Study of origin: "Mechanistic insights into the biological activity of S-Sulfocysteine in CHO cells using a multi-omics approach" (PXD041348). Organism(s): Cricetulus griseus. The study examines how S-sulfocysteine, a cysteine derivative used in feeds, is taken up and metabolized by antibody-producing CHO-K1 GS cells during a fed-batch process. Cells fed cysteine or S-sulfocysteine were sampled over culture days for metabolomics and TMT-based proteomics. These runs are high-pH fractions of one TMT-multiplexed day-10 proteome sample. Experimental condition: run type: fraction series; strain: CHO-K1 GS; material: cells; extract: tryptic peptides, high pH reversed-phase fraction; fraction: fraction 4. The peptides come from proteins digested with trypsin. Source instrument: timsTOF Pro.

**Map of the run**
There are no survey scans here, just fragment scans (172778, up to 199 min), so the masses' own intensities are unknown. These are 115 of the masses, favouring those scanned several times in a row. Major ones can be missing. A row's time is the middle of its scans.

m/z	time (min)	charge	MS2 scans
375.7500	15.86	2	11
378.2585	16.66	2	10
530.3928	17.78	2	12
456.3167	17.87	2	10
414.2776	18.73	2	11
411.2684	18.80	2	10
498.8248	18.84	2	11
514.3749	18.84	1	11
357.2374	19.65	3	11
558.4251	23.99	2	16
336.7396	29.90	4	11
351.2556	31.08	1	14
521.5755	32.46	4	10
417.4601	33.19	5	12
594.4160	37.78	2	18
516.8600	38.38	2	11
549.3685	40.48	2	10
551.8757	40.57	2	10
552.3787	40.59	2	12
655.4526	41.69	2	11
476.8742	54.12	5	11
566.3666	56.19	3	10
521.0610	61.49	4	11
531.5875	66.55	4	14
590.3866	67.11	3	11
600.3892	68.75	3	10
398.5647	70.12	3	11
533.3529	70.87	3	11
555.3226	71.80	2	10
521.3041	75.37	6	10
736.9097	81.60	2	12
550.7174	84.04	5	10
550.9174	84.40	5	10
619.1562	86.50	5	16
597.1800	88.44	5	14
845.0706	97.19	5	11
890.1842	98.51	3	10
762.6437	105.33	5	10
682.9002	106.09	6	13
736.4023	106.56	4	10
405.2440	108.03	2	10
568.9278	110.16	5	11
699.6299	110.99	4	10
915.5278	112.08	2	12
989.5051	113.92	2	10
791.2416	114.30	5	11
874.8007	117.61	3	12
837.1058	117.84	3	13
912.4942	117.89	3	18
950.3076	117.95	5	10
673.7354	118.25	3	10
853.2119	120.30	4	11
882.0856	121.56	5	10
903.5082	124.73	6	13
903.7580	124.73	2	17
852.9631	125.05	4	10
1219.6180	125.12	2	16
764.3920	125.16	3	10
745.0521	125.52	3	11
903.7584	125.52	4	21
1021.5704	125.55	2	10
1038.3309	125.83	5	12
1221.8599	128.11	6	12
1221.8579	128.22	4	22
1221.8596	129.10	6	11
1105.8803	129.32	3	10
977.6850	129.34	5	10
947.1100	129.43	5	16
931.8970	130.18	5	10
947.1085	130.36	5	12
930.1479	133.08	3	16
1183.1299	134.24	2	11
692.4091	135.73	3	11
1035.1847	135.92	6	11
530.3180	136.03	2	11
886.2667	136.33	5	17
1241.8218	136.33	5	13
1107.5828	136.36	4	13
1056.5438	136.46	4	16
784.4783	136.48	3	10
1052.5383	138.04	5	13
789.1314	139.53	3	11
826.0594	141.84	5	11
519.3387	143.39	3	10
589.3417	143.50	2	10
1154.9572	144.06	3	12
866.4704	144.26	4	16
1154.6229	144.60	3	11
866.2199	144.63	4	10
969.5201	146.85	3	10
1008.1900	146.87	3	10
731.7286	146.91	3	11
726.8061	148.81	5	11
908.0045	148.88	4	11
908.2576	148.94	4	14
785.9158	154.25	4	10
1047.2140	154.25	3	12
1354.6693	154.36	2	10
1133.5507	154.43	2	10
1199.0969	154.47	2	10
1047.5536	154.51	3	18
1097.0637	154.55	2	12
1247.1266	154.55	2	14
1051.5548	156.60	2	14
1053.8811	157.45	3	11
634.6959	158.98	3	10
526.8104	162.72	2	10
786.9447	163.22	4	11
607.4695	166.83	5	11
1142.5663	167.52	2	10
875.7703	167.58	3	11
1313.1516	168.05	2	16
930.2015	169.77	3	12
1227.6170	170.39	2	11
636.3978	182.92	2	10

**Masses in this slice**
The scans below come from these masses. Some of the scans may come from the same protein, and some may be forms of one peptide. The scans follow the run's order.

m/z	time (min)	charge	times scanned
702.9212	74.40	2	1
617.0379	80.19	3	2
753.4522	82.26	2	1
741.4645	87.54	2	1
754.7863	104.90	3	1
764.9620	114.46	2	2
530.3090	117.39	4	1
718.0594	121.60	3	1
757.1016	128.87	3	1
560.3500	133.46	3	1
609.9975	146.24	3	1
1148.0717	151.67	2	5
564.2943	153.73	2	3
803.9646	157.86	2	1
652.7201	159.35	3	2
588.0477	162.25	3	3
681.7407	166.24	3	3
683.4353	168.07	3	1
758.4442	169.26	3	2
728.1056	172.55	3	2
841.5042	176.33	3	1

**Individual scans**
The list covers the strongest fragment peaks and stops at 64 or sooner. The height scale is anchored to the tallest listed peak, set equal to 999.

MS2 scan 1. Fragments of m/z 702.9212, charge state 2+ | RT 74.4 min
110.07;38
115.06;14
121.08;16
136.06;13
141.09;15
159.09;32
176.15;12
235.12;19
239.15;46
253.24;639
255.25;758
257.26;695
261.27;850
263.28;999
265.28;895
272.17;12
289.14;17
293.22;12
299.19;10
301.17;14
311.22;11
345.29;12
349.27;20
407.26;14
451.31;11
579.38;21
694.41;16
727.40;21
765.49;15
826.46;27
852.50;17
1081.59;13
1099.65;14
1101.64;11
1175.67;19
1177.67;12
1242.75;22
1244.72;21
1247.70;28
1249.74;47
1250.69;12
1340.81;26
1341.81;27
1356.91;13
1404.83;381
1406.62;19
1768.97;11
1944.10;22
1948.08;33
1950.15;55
Fragment matches:
451.31,y1
579.38,y2
765.49,y4
852.50,y5
727.40,b4
826.46,b5
694.41,precursor-NH3²⁺
1404.83,precursor
Peptide matches: {"(tmtpro)-TFSSVQK(tmtpro)": "90%"}

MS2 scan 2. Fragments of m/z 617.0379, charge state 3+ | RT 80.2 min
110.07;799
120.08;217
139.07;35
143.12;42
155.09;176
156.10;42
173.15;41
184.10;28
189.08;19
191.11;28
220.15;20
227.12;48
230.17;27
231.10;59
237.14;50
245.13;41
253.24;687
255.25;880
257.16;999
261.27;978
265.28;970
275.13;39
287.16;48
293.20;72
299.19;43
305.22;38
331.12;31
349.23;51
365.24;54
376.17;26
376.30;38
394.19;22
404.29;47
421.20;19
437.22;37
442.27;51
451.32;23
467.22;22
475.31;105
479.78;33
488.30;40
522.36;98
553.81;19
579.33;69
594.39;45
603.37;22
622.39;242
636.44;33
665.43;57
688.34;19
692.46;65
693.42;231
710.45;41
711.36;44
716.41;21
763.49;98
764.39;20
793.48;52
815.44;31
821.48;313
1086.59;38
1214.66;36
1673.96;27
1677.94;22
Fragment matches:
451.32,y1
522.36,y2
692.46,y4
763.49,y5
404.29,b1
475.31,b2
622.39,b3
693.42,b4
821.48,b5
479.78,b6²⁺
1086.59,b7
579.33,b8²⁺
1214.66,b9
594.39,a3
665.43,a4
793.48,a5
110.07,immonium H
120.08,immonium F
Peptide matches: {"(tmtpro)-VAFAQHQAGIAK(tmtpro)": "99%"}

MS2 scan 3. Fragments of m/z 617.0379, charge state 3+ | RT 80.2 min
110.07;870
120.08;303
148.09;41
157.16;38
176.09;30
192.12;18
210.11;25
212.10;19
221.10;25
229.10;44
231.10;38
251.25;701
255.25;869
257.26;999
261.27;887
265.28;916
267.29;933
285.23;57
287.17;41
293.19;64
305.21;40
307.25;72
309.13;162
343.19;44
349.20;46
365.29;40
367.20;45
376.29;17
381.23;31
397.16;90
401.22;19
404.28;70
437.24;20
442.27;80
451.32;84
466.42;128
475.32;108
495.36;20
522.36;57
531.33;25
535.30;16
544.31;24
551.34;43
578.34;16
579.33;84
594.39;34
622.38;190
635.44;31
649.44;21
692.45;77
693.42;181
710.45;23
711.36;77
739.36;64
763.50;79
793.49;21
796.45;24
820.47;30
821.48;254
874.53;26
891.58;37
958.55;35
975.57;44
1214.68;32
The same precursor as scan 2 and at about the same time. The peaks in common include that scan's b4, b5, b8²⁺, b9, y1, y2, y4 and y5.
Fragment matches:
451.32,y1
522.36,y2
635.44,y3
692.45,y4
763.50,y5
891.58,y6
404.28,b1
475.32,b2
622.38,b3
693.42,b4
821.48,b5
958.55,b6
579.33,b8²⁺
1214.68,b9
874.53,y6-NH3
535.30,b7-NH3²⁺
376.29,a1
594.39,a3
793.49,a5
110.07,immonium H
120.08,immonium F
305.21,cleaved tag
Peptide matches: {"(tmtpro)-VAFAQHQAGIAK(tmtpro)": "99%"}

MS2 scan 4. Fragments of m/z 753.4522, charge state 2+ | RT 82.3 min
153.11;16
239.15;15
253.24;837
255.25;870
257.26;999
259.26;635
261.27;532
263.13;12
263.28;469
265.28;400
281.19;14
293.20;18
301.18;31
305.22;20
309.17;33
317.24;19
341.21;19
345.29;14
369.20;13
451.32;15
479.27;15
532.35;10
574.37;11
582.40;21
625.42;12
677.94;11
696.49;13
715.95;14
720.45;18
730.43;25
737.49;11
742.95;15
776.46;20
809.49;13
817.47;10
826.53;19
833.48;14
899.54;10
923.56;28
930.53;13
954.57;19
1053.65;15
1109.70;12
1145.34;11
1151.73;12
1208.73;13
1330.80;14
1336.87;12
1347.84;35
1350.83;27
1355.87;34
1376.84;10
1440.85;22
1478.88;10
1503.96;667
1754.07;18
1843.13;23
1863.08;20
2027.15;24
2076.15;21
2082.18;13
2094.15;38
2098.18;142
Fragment matches:
451.32,y1
776.46,y4
833.48,y5
930.53,y6
730.43,b5
809.49,b6-H2O
Peptide matches: {"(tmtpro)-AVTPGPPMK(tmtpro)": "90%"}

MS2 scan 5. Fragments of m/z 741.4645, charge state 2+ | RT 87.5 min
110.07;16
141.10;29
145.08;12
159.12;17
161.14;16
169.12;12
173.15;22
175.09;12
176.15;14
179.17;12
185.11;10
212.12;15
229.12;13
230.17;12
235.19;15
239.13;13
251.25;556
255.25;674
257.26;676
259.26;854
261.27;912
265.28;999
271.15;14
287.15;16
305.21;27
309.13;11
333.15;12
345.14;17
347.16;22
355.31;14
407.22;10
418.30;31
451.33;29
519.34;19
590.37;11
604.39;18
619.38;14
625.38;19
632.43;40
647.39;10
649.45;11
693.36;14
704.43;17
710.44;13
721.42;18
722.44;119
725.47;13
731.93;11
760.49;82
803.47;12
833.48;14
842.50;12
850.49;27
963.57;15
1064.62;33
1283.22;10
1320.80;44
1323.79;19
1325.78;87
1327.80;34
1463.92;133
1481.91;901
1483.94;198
Fragment matches:
625.38,y3
722.44,y4
850.49,y5
963.57,y6
1064.62,y7
418.30,b1
519.34,b2
632.43,b3
760.49,b4
704.43,y4-H2O
1481.91,precursor
305.21,cleaved tag
Peptide matches: {"(tmtpro)-LTLQPSSK(tmtpro)": "90%"}

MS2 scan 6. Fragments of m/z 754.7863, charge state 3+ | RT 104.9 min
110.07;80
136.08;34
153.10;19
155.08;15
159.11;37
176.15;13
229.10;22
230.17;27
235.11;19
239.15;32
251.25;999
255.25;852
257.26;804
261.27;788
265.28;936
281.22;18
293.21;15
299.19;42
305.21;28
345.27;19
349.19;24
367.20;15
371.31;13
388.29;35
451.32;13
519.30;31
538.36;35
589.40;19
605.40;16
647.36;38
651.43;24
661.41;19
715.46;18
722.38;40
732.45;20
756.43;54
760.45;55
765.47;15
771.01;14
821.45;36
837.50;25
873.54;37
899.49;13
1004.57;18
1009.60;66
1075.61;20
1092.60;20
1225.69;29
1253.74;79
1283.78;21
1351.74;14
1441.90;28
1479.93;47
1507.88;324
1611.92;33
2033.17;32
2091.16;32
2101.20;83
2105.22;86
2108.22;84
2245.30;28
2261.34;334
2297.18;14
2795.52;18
Fragment matches:
451.32,y1
538.36,y2
651.43,y3
765.47,y4
1009.60,y6
1441.90,y7
722.38,b4
821.45,b5
1253.74,b6
1611.92,b9
305.21,cleaved tag
Peptide matches: {"(tmtpro)-GC(cam)TVVK(tmtpro)PFNLSK(tmtpro)": "90%"}

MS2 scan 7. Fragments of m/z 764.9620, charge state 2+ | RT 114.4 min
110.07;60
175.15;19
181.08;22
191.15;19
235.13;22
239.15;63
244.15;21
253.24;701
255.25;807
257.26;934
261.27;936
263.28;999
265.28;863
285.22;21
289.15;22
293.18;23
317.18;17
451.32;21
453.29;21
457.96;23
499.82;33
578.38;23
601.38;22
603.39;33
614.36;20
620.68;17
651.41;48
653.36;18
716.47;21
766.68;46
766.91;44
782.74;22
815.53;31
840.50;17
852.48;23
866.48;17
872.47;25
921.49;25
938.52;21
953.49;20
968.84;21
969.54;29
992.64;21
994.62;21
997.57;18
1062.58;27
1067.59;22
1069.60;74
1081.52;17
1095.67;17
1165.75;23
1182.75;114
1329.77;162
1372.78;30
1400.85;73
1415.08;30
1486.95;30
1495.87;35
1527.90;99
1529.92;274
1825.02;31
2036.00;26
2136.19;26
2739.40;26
Fragment matches: no ion series assigned
Peptide matches: no confident match

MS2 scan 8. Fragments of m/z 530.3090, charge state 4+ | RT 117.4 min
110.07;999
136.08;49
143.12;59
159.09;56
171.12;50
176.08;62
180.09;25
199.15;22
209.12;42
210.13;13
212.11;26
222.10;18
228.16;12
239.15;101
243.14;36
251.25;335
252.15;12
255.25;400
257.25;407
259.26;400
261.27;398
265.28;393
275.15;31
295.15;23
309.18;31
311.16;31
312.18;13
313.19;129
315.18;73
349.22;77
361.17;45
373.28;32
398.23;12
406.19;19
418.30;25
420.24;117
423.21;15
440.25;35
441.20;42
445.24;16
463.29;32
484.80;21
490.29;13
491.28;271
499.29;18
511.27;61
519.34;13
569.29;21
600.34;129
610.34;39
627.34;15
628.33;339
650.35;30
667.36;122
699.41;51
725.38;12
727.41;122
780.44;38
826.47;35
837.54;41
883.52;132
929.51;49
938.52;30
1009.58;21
Fragment matches:
312.18,y2
511.27,y4
610.34,y5
667.36,y6
780.44,y7
938.52,y9
420.24,b1
491.28,b2
628.33,b3
727.41,b4
826.47,b5
295.15,y2-NH3
423.21,y3-NH3
212.11,y3-NH3²⁺
463.29,a2
600.34,a3
110.07,immonium H
Peptide matches: {"(tmtpro)-DAHVVGLLAGTLGVAQHR": "99%"}

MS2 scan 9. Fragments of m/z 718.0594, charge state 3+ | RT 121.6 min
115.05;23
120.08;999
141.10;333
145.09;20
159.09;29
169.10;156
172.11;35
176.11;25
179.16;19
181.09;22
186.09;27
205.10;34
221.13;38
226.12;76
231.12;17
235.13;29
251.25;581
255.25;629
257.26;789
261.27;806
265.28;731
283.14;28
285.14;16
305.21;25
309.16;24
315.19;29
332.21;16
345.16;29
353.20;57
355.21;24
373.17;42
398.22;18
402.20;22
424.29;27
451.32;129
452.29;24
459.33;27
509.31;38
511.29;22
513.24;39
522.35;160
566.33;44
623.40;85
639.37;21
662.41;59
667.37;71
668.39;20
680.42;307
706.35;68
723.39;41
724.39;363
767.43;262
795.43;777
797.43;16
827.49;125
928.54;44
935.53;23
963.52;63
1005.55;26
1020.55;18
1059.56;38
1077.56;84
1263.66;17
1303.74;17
Fragment matches:
451.32,y1
522.35,y2
623.40,y3
680.42,y4
827.49,y5
928.54,y6
452.29,b1
509.31,b2
566.33,b3
667.37,b4
724.39,b5
795.43,b6
963.52,b8
1020.55,b9
1077.56,b10
662.41,y4-H2O
1059.56,b10-H2O
424.29,a1
767.43,a6
935.53,a8
226.12,int(GAP)
120.08,immonium F
305.21,cleaved tag
Peptide matches: {"(tmtpro)-FGGTGAPAGGFTFGTAK(tmtpro)": "99%"}

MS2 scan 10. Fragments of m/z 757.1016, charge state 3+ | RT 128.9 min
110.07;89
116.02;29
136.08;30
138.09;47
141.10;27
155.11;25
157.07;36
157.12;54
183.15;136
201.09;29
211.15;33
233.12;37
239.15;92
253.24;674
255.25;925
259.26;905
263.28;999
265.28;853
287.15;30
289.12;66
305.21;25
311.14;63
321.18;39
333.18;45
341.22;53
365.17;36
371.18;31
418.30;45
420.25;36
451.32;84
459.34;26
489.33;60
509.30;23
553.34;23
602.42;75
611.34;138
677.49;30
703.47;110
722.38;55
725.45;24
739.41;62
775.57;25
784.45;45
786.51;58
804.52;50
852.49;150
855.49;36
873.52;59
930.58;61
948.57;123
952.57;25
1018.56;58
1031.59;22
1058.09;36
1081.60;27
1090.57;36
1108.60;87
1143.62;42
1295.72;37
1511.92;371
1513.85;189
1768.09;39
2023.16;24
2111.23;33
Fragment matches:
451.32,y1
611.34,y2
739.41,y3
852.49,y4
418.30,b1
489.33,b2
602.42,b3
703.47,b4
804.52,b5
948.57,b7
1108.60,b8
722.38,y3-NH3
786.51,b5-H2O
873.52,b6-H2O
1090.57,b8-H2O
305.21,cleaved tag
Peptide matches: {"(tmtpro)-LALTTSGC(cam)PLVIQC(cam)K(tmtpro)": "99%"}

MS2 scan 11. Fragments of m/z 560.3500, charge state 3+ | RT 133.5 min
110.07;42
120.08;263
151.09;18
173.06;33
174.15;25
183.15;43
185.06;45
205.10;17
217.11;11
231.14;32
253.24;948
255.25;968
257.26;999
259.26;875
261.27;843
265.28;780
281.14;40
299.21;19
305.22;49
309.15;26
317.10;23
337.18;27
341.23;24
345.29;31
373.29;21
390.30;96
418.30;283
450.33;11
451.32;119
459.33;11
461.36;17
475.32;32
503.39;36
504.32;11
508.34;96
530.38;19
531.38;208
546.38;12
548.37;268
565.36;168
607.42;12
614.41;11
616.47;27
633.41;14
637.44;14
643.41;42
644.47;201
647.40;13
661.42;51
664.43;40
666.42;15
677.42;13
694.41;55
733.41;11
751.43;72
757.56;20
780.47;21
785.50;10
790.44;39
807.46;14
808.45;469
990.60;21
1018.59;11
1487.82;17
Fragment matches:
451.32,y1
548.37,y2
418.30,b1
565.36,b2
694.41,b3
751.43,b4
808.45,b5
1018.59,b7
790.44,b5-H2O
390.30,a1
666.42,a3
990.60,a7
120.08,immonium F
Peptide matches: {"(tmtpro)-IFEGGPILPK(tmtpro)": "99%"}

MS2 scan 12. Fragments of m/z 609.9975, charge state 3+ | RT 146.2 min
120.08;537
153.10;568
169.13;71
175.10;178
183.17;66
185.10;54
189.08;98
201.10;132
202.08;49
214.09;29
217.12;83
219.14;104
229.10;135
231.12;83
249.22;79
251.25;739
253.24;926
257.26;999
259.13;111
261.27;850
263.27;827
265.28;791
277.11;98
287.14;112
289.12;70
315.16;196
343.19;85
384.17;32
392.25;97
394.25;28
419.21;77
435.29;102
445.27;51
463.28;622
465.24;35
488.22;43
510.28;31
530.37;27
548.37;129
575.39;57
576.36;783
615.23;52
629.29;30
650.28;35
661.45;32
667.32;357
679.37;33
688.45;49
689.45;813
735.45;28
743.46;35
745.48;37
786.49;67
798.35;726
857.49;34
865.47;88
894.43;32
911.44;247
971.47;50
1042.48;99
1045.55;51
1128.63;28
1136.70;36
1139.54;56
Fragment matches:
667.32,y6
798.35,y7
911.44,y8
1042.48,y9
1139.54,y10
392.25,b1
463.28,b2
576.36,b3
689.45,b4
786.49,b5
419.21,y3-NH3
650.28,y6-NH3
445.27,b2-H2O
435.29,a2
548.37,a3
661.45,a4
120.08,immonium F
Peptide matches: {"(tmtpro)-SAILPMIMGSSNFR": "99%"}

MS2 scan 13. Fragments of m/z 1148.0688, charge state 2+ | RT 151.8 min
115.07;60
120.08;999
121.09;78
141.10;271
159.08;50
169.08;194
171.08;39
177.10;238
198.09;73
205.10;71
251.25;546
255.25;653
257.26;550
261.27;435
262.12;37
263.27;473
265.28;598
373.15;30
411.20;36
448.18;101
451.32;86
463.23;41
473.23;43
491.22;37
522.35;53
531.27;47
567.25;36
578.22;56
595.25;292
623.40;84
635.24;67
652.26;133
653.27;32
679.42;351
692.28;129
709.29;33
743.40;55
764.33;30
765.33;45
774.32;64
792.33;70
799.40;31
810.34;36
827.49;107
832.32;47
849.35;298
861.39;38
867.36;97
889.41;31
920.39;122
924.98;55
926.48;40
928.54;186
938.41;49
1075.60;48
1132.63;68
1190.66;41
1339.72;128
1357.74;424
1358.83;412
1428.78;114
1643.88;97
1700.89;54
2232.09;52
Compared with scan 9, this peptide measures about 142.97 Da heavier. Recurring here: that scan's y1, y2, y3, y5 and y6. Shifted by that mass: that scan's b1 to 595.25 (b5 here), b2 to 652.26 (b6 here), b3 to 709.29 (b7 here), b4 to 810.34 (b8 here), b5 to 867.36 (b9 here).
Fragment matches:
451.32,y1
522.35,y2
623.40,y3
827.49,y5
928.54,y6
1075.60,y7
1132.63,y8
1357.74,y11
1428.78,y12
743.40,y13²⁺
1643.88,y15
1700.89,y16
448.18,b4
595.25,b5
652.26,b6
709.29,b7
810.34,b8
867.36,b9
938.41,b10
1339.72,y11-H2O
578.22,b5-NH3
635.24,b6-NH3
692.28,b7-NH3
792.33,b8-H2O
849.35,b9-H2O
920.39,b10-H2O
159.08,a2
567.25,a5
205.10,int(GF)
120.08,immonium F
121.09,immonium F iso1
Peptide matches: {"(ac)-SGFNFGGTGAPAGGFTFGTAK(tmtpro)": "99%"}

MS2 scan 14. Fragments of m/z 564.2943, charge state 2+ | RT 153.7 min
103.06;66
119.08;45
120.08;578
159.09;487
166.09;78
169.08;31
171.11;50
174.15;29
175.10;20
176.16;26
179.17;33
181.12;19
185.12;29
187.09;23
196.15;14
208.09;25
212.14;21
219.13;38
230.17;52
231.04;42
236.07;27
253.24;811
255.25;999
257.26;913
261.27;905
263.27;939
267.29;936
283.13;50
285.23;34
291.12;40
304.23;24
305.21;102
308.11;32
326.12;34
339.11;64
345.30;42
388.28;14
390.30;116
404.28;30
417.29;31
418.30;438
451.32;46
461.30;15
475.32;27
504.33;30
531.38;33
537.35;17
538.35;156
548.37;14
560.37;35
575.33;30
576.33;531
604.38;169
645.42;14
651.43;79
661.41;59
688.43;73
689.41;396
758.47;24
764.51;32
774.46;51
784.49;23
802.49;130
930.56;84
Fragment matches: no ion series assigned
Peptide matches: not identified

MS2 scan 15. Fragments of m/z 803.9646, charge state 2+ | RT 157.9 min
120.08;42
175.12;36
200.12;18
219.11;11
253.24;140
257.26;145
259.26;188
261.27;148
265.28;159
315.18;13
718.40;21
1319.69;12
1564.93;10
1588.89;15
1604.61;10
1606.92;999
Fragment matches:
175.12,y1
718.40,b4
1606.92,precursor
120.08,immonium F
Peptide matches: {"(tmtpro)-DVAQIFNNILR": "60%"}

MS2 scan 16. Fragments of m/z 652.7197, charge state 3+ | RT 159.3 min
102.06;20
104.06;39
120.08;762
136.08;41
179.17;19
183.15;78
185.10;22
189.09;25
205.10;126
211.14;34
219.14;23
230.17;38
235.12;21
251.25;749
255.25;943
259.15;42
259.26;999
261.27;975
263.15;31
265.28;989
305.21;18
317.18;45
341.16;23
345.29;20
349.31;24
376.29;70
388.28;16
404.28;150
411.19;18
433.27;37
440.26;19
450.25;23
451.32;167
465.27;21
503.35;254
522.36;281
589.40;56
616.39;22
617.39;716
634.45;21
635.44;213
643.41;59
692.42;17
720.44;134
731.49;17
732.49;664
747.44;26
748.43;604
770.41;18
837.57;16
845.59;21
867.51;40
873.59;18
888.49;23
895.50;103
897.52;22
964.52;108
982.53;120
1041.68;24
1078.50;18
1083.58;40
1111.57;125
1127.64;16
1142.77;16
Fragment matches:
451.32,y1
522.36,y2
635.44,y3
732.49,y4
404.28,b1
503.35,b2
617.39,b3
748.43,b4
895.50,b5
982.53,b6
1111.57,b7
964.52,b6-H2O
376.29,a1
589.40,a3
720.44,a4
1083.58,a7
211.14,int(LP)
102.06,immonium E
120.08,immonium F
305.21,cleaved tag
Peptide matches: {"(tmtpro)-VVNMFSELPLAK(tmtpro)": "99%"}

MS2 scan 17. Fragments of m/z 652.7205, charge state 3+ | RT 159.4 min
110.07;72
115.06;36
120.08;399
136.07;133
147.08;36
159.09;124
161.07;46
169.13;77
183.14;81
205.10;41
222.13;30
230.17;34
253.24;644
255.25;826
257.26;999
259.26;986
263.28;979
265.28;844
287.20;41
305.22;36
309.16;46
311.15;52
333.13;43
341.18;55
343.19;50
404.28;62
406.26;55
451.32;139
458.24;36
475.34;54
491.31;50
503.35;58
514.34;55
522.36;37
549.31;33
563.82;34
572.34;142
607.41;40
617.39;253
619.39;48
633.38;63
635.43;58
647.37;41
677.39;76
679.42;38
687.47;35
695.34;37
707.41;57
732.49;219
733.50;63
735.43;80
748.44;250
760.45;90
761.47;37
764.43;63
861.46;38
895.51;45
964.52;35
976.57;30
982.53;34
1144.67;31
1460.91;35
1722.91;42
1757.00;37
Same precursor as scan 16 and at about the same time. The peaks in common include scan 16's b2, b3, b4, b5, b6, y1, y2 and y4.
Fragment matches:
451.32,y1
522.36,y2
732.49,y4
404.28,b1
503.35,b2
617.39,b3
748.44,b4
895.51,b5
982.53,b6
964.52,b6-H2O
120.08,immonium F
305.22,cleaved tag
Peptide matches: {"(tmtpro)-VVNMFSELPLAK(tmtpro)": "99%"}

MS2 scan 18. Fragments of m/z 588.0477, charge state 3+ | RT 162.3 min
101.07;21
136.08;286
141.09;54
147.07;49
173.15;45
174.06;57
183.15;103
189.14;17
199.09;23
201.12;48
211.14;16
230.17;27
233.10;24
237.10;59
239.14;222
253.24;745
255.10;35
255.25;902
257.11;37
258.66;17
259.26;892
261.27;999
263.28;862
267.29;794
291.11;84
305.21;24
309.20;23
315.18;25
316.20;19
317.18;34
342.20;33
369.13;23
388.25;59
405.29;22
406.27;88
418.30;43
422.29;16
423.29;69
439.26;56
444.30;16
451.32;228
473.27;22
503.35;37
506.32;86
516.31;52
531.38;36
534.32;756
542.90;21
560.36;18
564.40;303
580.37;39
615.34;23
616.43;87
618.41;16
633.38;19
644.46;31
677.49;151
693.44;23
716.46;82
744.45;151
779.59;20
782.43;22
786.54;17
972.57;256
Fragment matches:
451.32,y1
564.40,y2
677.49,y3
406.27,b1
534.32,b2
744.45,b4
972.57,b6
444.30,y5-H2O²⁺
516.31,b2-H2O
506.32,a2
716.46,a4
342.20,int(ILD)
439.26,int(PILD)
101.07,immonium Q
305.21,cleaved tag
Peptide matches: {"(tmtpro)-TQPILDILLK(tmtpro)": "90%", "(tmtpro)-TQPIVEILLK(tmtpro)": "5%"}
Another sequence also explains some of the peaks.

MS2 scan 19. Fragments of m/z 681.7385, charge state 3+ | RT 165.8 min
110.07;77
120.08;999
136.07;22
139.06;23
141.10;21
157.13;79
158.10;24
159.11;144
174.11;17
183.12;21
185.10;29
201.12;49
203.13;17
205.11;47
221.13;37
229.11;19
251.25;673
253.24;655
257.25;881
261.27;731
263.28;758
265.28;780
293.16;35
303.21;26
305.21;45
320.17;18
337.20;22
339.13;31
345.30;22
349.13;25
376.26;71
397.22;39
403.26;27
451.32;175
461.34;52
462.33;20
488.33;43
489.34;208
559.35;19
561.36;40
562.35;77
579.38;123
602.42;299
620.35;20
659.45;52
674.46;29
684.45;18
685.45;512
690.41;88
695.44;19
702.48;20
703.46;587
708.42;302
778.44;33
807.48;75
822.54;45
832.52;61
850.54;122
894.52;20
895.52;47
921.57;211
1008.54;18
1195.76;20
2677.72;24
Fragment matches:
451.32,y1
579.38,y2
708.42,y3
807.48,y4
894.52,y5
376.26,b1
489.34,b2
602.42,b3
703.46,b4
850.54,b5
921.57,b6
562.35,y2-NH3
690.41,y3-H2O
685.45,b4-H2O
832.52,b5-H2O
461.34,a2
822.54,a5
120.08,immonium F
305.21,cleaved tag
Peptide matches: {"(tmtpro)-AILTFALDSVEQK(tmtpro)": "99%"}

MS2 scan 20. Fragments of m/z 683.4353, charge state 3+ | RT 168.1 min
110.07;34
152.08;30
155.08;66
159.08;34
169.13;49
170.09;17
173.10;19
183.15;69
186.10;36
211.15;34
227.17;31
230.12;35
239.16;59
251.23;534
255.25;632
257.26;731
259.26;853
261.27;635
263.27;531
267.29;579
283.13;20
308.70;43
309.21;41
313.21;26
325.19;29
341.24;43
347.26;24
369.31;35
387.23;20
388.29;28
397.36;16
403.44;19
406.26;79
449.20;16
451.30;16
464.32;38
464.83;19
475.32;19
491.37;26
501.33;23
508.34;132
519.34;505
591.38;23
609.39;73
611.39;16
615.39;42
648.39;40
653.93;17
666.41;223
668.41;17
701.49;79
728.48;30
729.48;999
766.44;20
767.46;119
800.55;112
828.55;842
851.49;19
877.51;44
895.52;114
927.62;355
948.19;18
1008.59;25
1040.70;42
Fragment matches:
508.34,y2
609.39,y3
666.41,y4
767.46,y5
895.52,y7
1008.59,y8
406.26,b1
519.34,b2
729.48,b4
828.55,b5
927.62,b6
1040.70,b7
591.38,y3-H2O
648.39,y4-H2O
325.19,y4-NH3²⁺
877.51,y7-H2O
501.33,b2-H2O
701.49,a4
800.55,a5
Peptide matches: {"(tmtpro)-TLPLVVILGATGTGK(tmtpro)": "99%"}

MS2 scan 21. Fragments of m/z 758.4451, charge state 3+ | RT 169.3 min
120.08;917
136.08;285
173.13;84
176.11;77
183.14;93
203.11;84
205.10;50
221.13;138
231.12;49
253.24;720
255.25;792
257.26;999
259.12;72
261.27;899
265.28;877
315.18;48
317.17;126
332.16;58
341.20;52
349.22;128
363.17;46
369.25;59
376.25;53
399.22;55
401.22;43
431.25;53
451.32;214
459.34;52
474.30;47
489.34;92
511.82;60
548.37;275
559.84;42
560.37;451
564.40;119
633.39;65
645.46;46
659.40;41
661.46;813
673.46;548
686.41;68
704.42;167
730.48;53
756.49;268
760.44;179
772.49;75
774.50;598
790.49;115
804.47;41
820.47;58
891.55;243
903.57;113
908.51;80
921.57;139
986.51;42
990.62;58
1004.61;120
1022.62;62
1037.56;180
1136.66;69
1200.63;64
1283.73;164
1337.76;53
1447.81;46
Fragment matches:
451.32,y1
564.40,y2
661.46,y3
790.49,y4
891.55,y5
990.62,y6
376.25,b1
489.34,b2
560.37,b3
673.46,b4
774.50,b5
921.57,b6
1022.62,b7
1136.66,b8
1283.73,b9
772.49,y4-H2O
756.49,b5-H2O
903.57,b6-H2O
1004.61,b7-H2O
645.46,a4
120.08,immonium F
Peptide matches: {"(tmtpro)-ALAITFTNFVTEPLK(tmtpro)": "90%"}

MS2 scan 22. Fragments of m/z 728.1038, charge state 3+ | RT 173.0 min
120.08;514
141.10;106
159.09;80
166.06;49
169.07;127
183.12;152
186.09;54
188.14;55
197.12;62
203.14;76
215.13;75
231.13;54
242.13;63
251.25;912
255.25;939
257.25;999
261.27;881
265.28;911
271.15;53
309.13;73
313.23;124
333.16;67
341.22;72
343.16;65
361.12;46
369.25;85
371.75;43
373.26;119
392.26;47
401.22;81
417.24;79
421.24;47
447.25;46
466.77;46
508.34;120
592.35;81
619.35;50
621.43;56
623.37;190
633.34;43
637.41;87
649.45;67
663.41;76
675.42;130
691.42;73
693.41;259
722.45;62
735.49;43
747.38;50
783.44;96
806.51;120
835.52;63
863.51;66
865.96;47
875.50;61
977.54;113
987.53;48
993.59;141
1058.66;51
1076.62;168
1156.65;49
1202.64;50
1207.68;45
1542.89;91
Fragment matches:
508.34,y2
623.37,y3
722.45,y4
835.52,y5
993.59,y7
592.35,b3
693.41,b4
863.51,b6
977.54,b7
1076.62,b8
1542.89,b13-NH3
Peptide matches: {"(tmtpro)-SLSTLGNVISALVDGK(tmtpro)": "90%"}

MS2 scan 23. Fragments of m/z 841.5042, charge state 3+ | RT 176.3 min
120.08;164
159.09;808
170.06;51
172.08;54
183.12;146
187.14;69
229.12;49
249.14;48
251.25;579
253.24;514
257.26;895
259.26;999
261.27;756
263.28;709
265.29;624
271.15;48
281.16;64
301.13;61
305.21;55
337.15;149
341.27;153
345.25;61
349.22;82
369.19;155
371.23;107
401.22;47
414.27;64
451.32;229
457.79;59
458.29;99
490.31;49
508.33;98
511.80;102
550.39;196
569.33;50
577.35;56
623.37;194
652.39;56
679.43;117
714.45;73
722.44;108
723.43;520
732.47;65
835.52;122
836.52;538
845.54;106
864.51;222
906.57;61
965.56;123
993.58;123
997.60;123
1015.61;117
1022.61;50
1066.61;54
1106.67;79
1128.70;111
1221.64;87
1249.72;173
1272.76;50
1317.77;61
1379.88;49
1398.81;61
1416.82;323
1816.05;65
Relative to scan 22, this peptide measures about 340.20 Da heavier. Shared peaks include that scan's y2, y3, y4, y5 and y7. Shifted by that mass: that scan's b8 to 1416.82 (b11 here).
Fragment matches:
451.32,y1
508.33,y2
623.37,y3
722.44,y4
835.52,y5
906.57,y6
993.58,y7
1106.67,y8
732.47,b4
845.54,b5
1317.77,b10
1416.82,b11
714.45,b4-H2O
1015.61,b7-H2O
1128.70,b8-H2O
1398.81,b11-H2O
305.21,cleaved tag
Peptide matches: {"(tmtpro)-INLSLSTLGNVISALVDGK(tmtpro)": "99%"}

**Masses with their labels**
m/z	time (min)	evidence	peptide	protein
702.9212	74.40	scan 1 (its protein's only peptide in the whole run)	(tmtpro)-TFSSVQK(tmtpro)	Golim4 (rests on one peptide)
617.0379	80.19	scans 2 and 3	(tmtpro)-VAFAQHQAGIAK(tmtpro)	Clcc1
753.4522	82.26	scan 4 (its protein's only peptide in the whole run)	(tmtpro)-AVTPGPPMK(tmtpro)	Ndufa7 (rests on one peptide)
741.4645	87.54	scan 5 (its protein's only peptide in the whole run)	(tmtpro)-LTLQPSSK(tmtpro)	Alg6 (rests on one peptide)
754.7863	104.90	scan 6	(tmtpro)-GC(cam)TVVK(tmtpro)PFNLSK(tmtpro)	Tpx2
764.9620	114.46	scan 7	unknown	-
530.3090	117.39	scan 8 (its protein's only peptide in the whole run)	(tmtpro)-DAHVVGLLAGTLGVAQHR	DPH2 (rests on one peptide)
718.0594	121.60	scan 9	(tmtpro)-FGGTGAPAGGFTFGTAK(tmtpro)	Nup62
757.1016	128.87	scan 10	(tmtpro)-LALTTSGC(cam)PLVIQC(cam)K(tmtpro)	Mtmr6
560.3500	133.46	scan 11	(tmtpro)-IFEGGPILPK(tmtpro)	Tpx2
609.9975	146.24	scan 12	(tmtpro)-SAILPMIMGSSNFR	Mtmr6
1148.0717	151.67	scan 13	(ac)-SGFNFGGTGAPAGGFTFGTAK(tmtpro)	Nup62
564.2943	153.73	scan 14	unknown	-
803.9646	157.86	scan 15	(tmtpro)-DVAQIFNNILR (uncertain)	Cab39, if the peptide is right
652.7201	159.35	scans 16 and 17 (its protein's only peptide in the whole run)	(tmtpro)-VVNMFSELPLAK(tmtpro)	Mrps33 (rests on one peptide)
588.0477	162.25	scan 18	(tmtpro)-TQPILDILLK(tmtpro)	Cab39
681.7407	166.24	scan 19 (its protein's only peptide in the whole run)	(tmtpro)-AILTFALDSVEQK(tmtpro)	Exosc5 (rests on one peptide)
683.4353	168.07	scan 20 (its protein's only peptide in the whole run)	(tmtpro)-TLPLVVILGATGTGK(tmtpro)	Trit1 (rests on one peptide)
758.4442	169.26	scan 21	(tmtpro)-ALAITFTNFVTEPLK(tmtpro)	Clcc1
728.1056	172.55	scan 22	(tmtpro)-SLSTLGNVISALVDGK(tmtpro)	Kif3a
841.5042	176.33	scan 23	(tmtpro)-INLSLSTLGNVISALVDGK(tmtpro)	Kif3a

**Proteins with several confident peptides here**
- Scans 2, 3 and 21: 2 peptides of Chloride channel CLIC-like protein 1 (Clcc1, A0A9J7FA35). These scans cover residues 267-278 and 332-346 of its 575 residues.
- Scans 6 and 11: 2 peptides of Targeting protein for Xklp2 isoform X1 (Tpx2, A0A9J7G6C5). These scans cover residues 304-315 and 413-422 of its 748 residues.
- Scans 9 and 13: 2 peptides of Nuclear pore glycoprotein p62 (Nup62, G3I722). These scans cover residues 2-22 of its 521 residues.
- Scans 10 and 12: 2 peptides of Myotubularin related protein 6 (Mtmr6, A0A8C2M3Z5). These scans cover residues 59-73 and 168-181 of its 654 residues.
- Scans 22 and 23: 2 peptides of Kinesin-like protein (Kif3a, A0A9J7JVY8). These scans cover residues 326-344 of its 755 residues.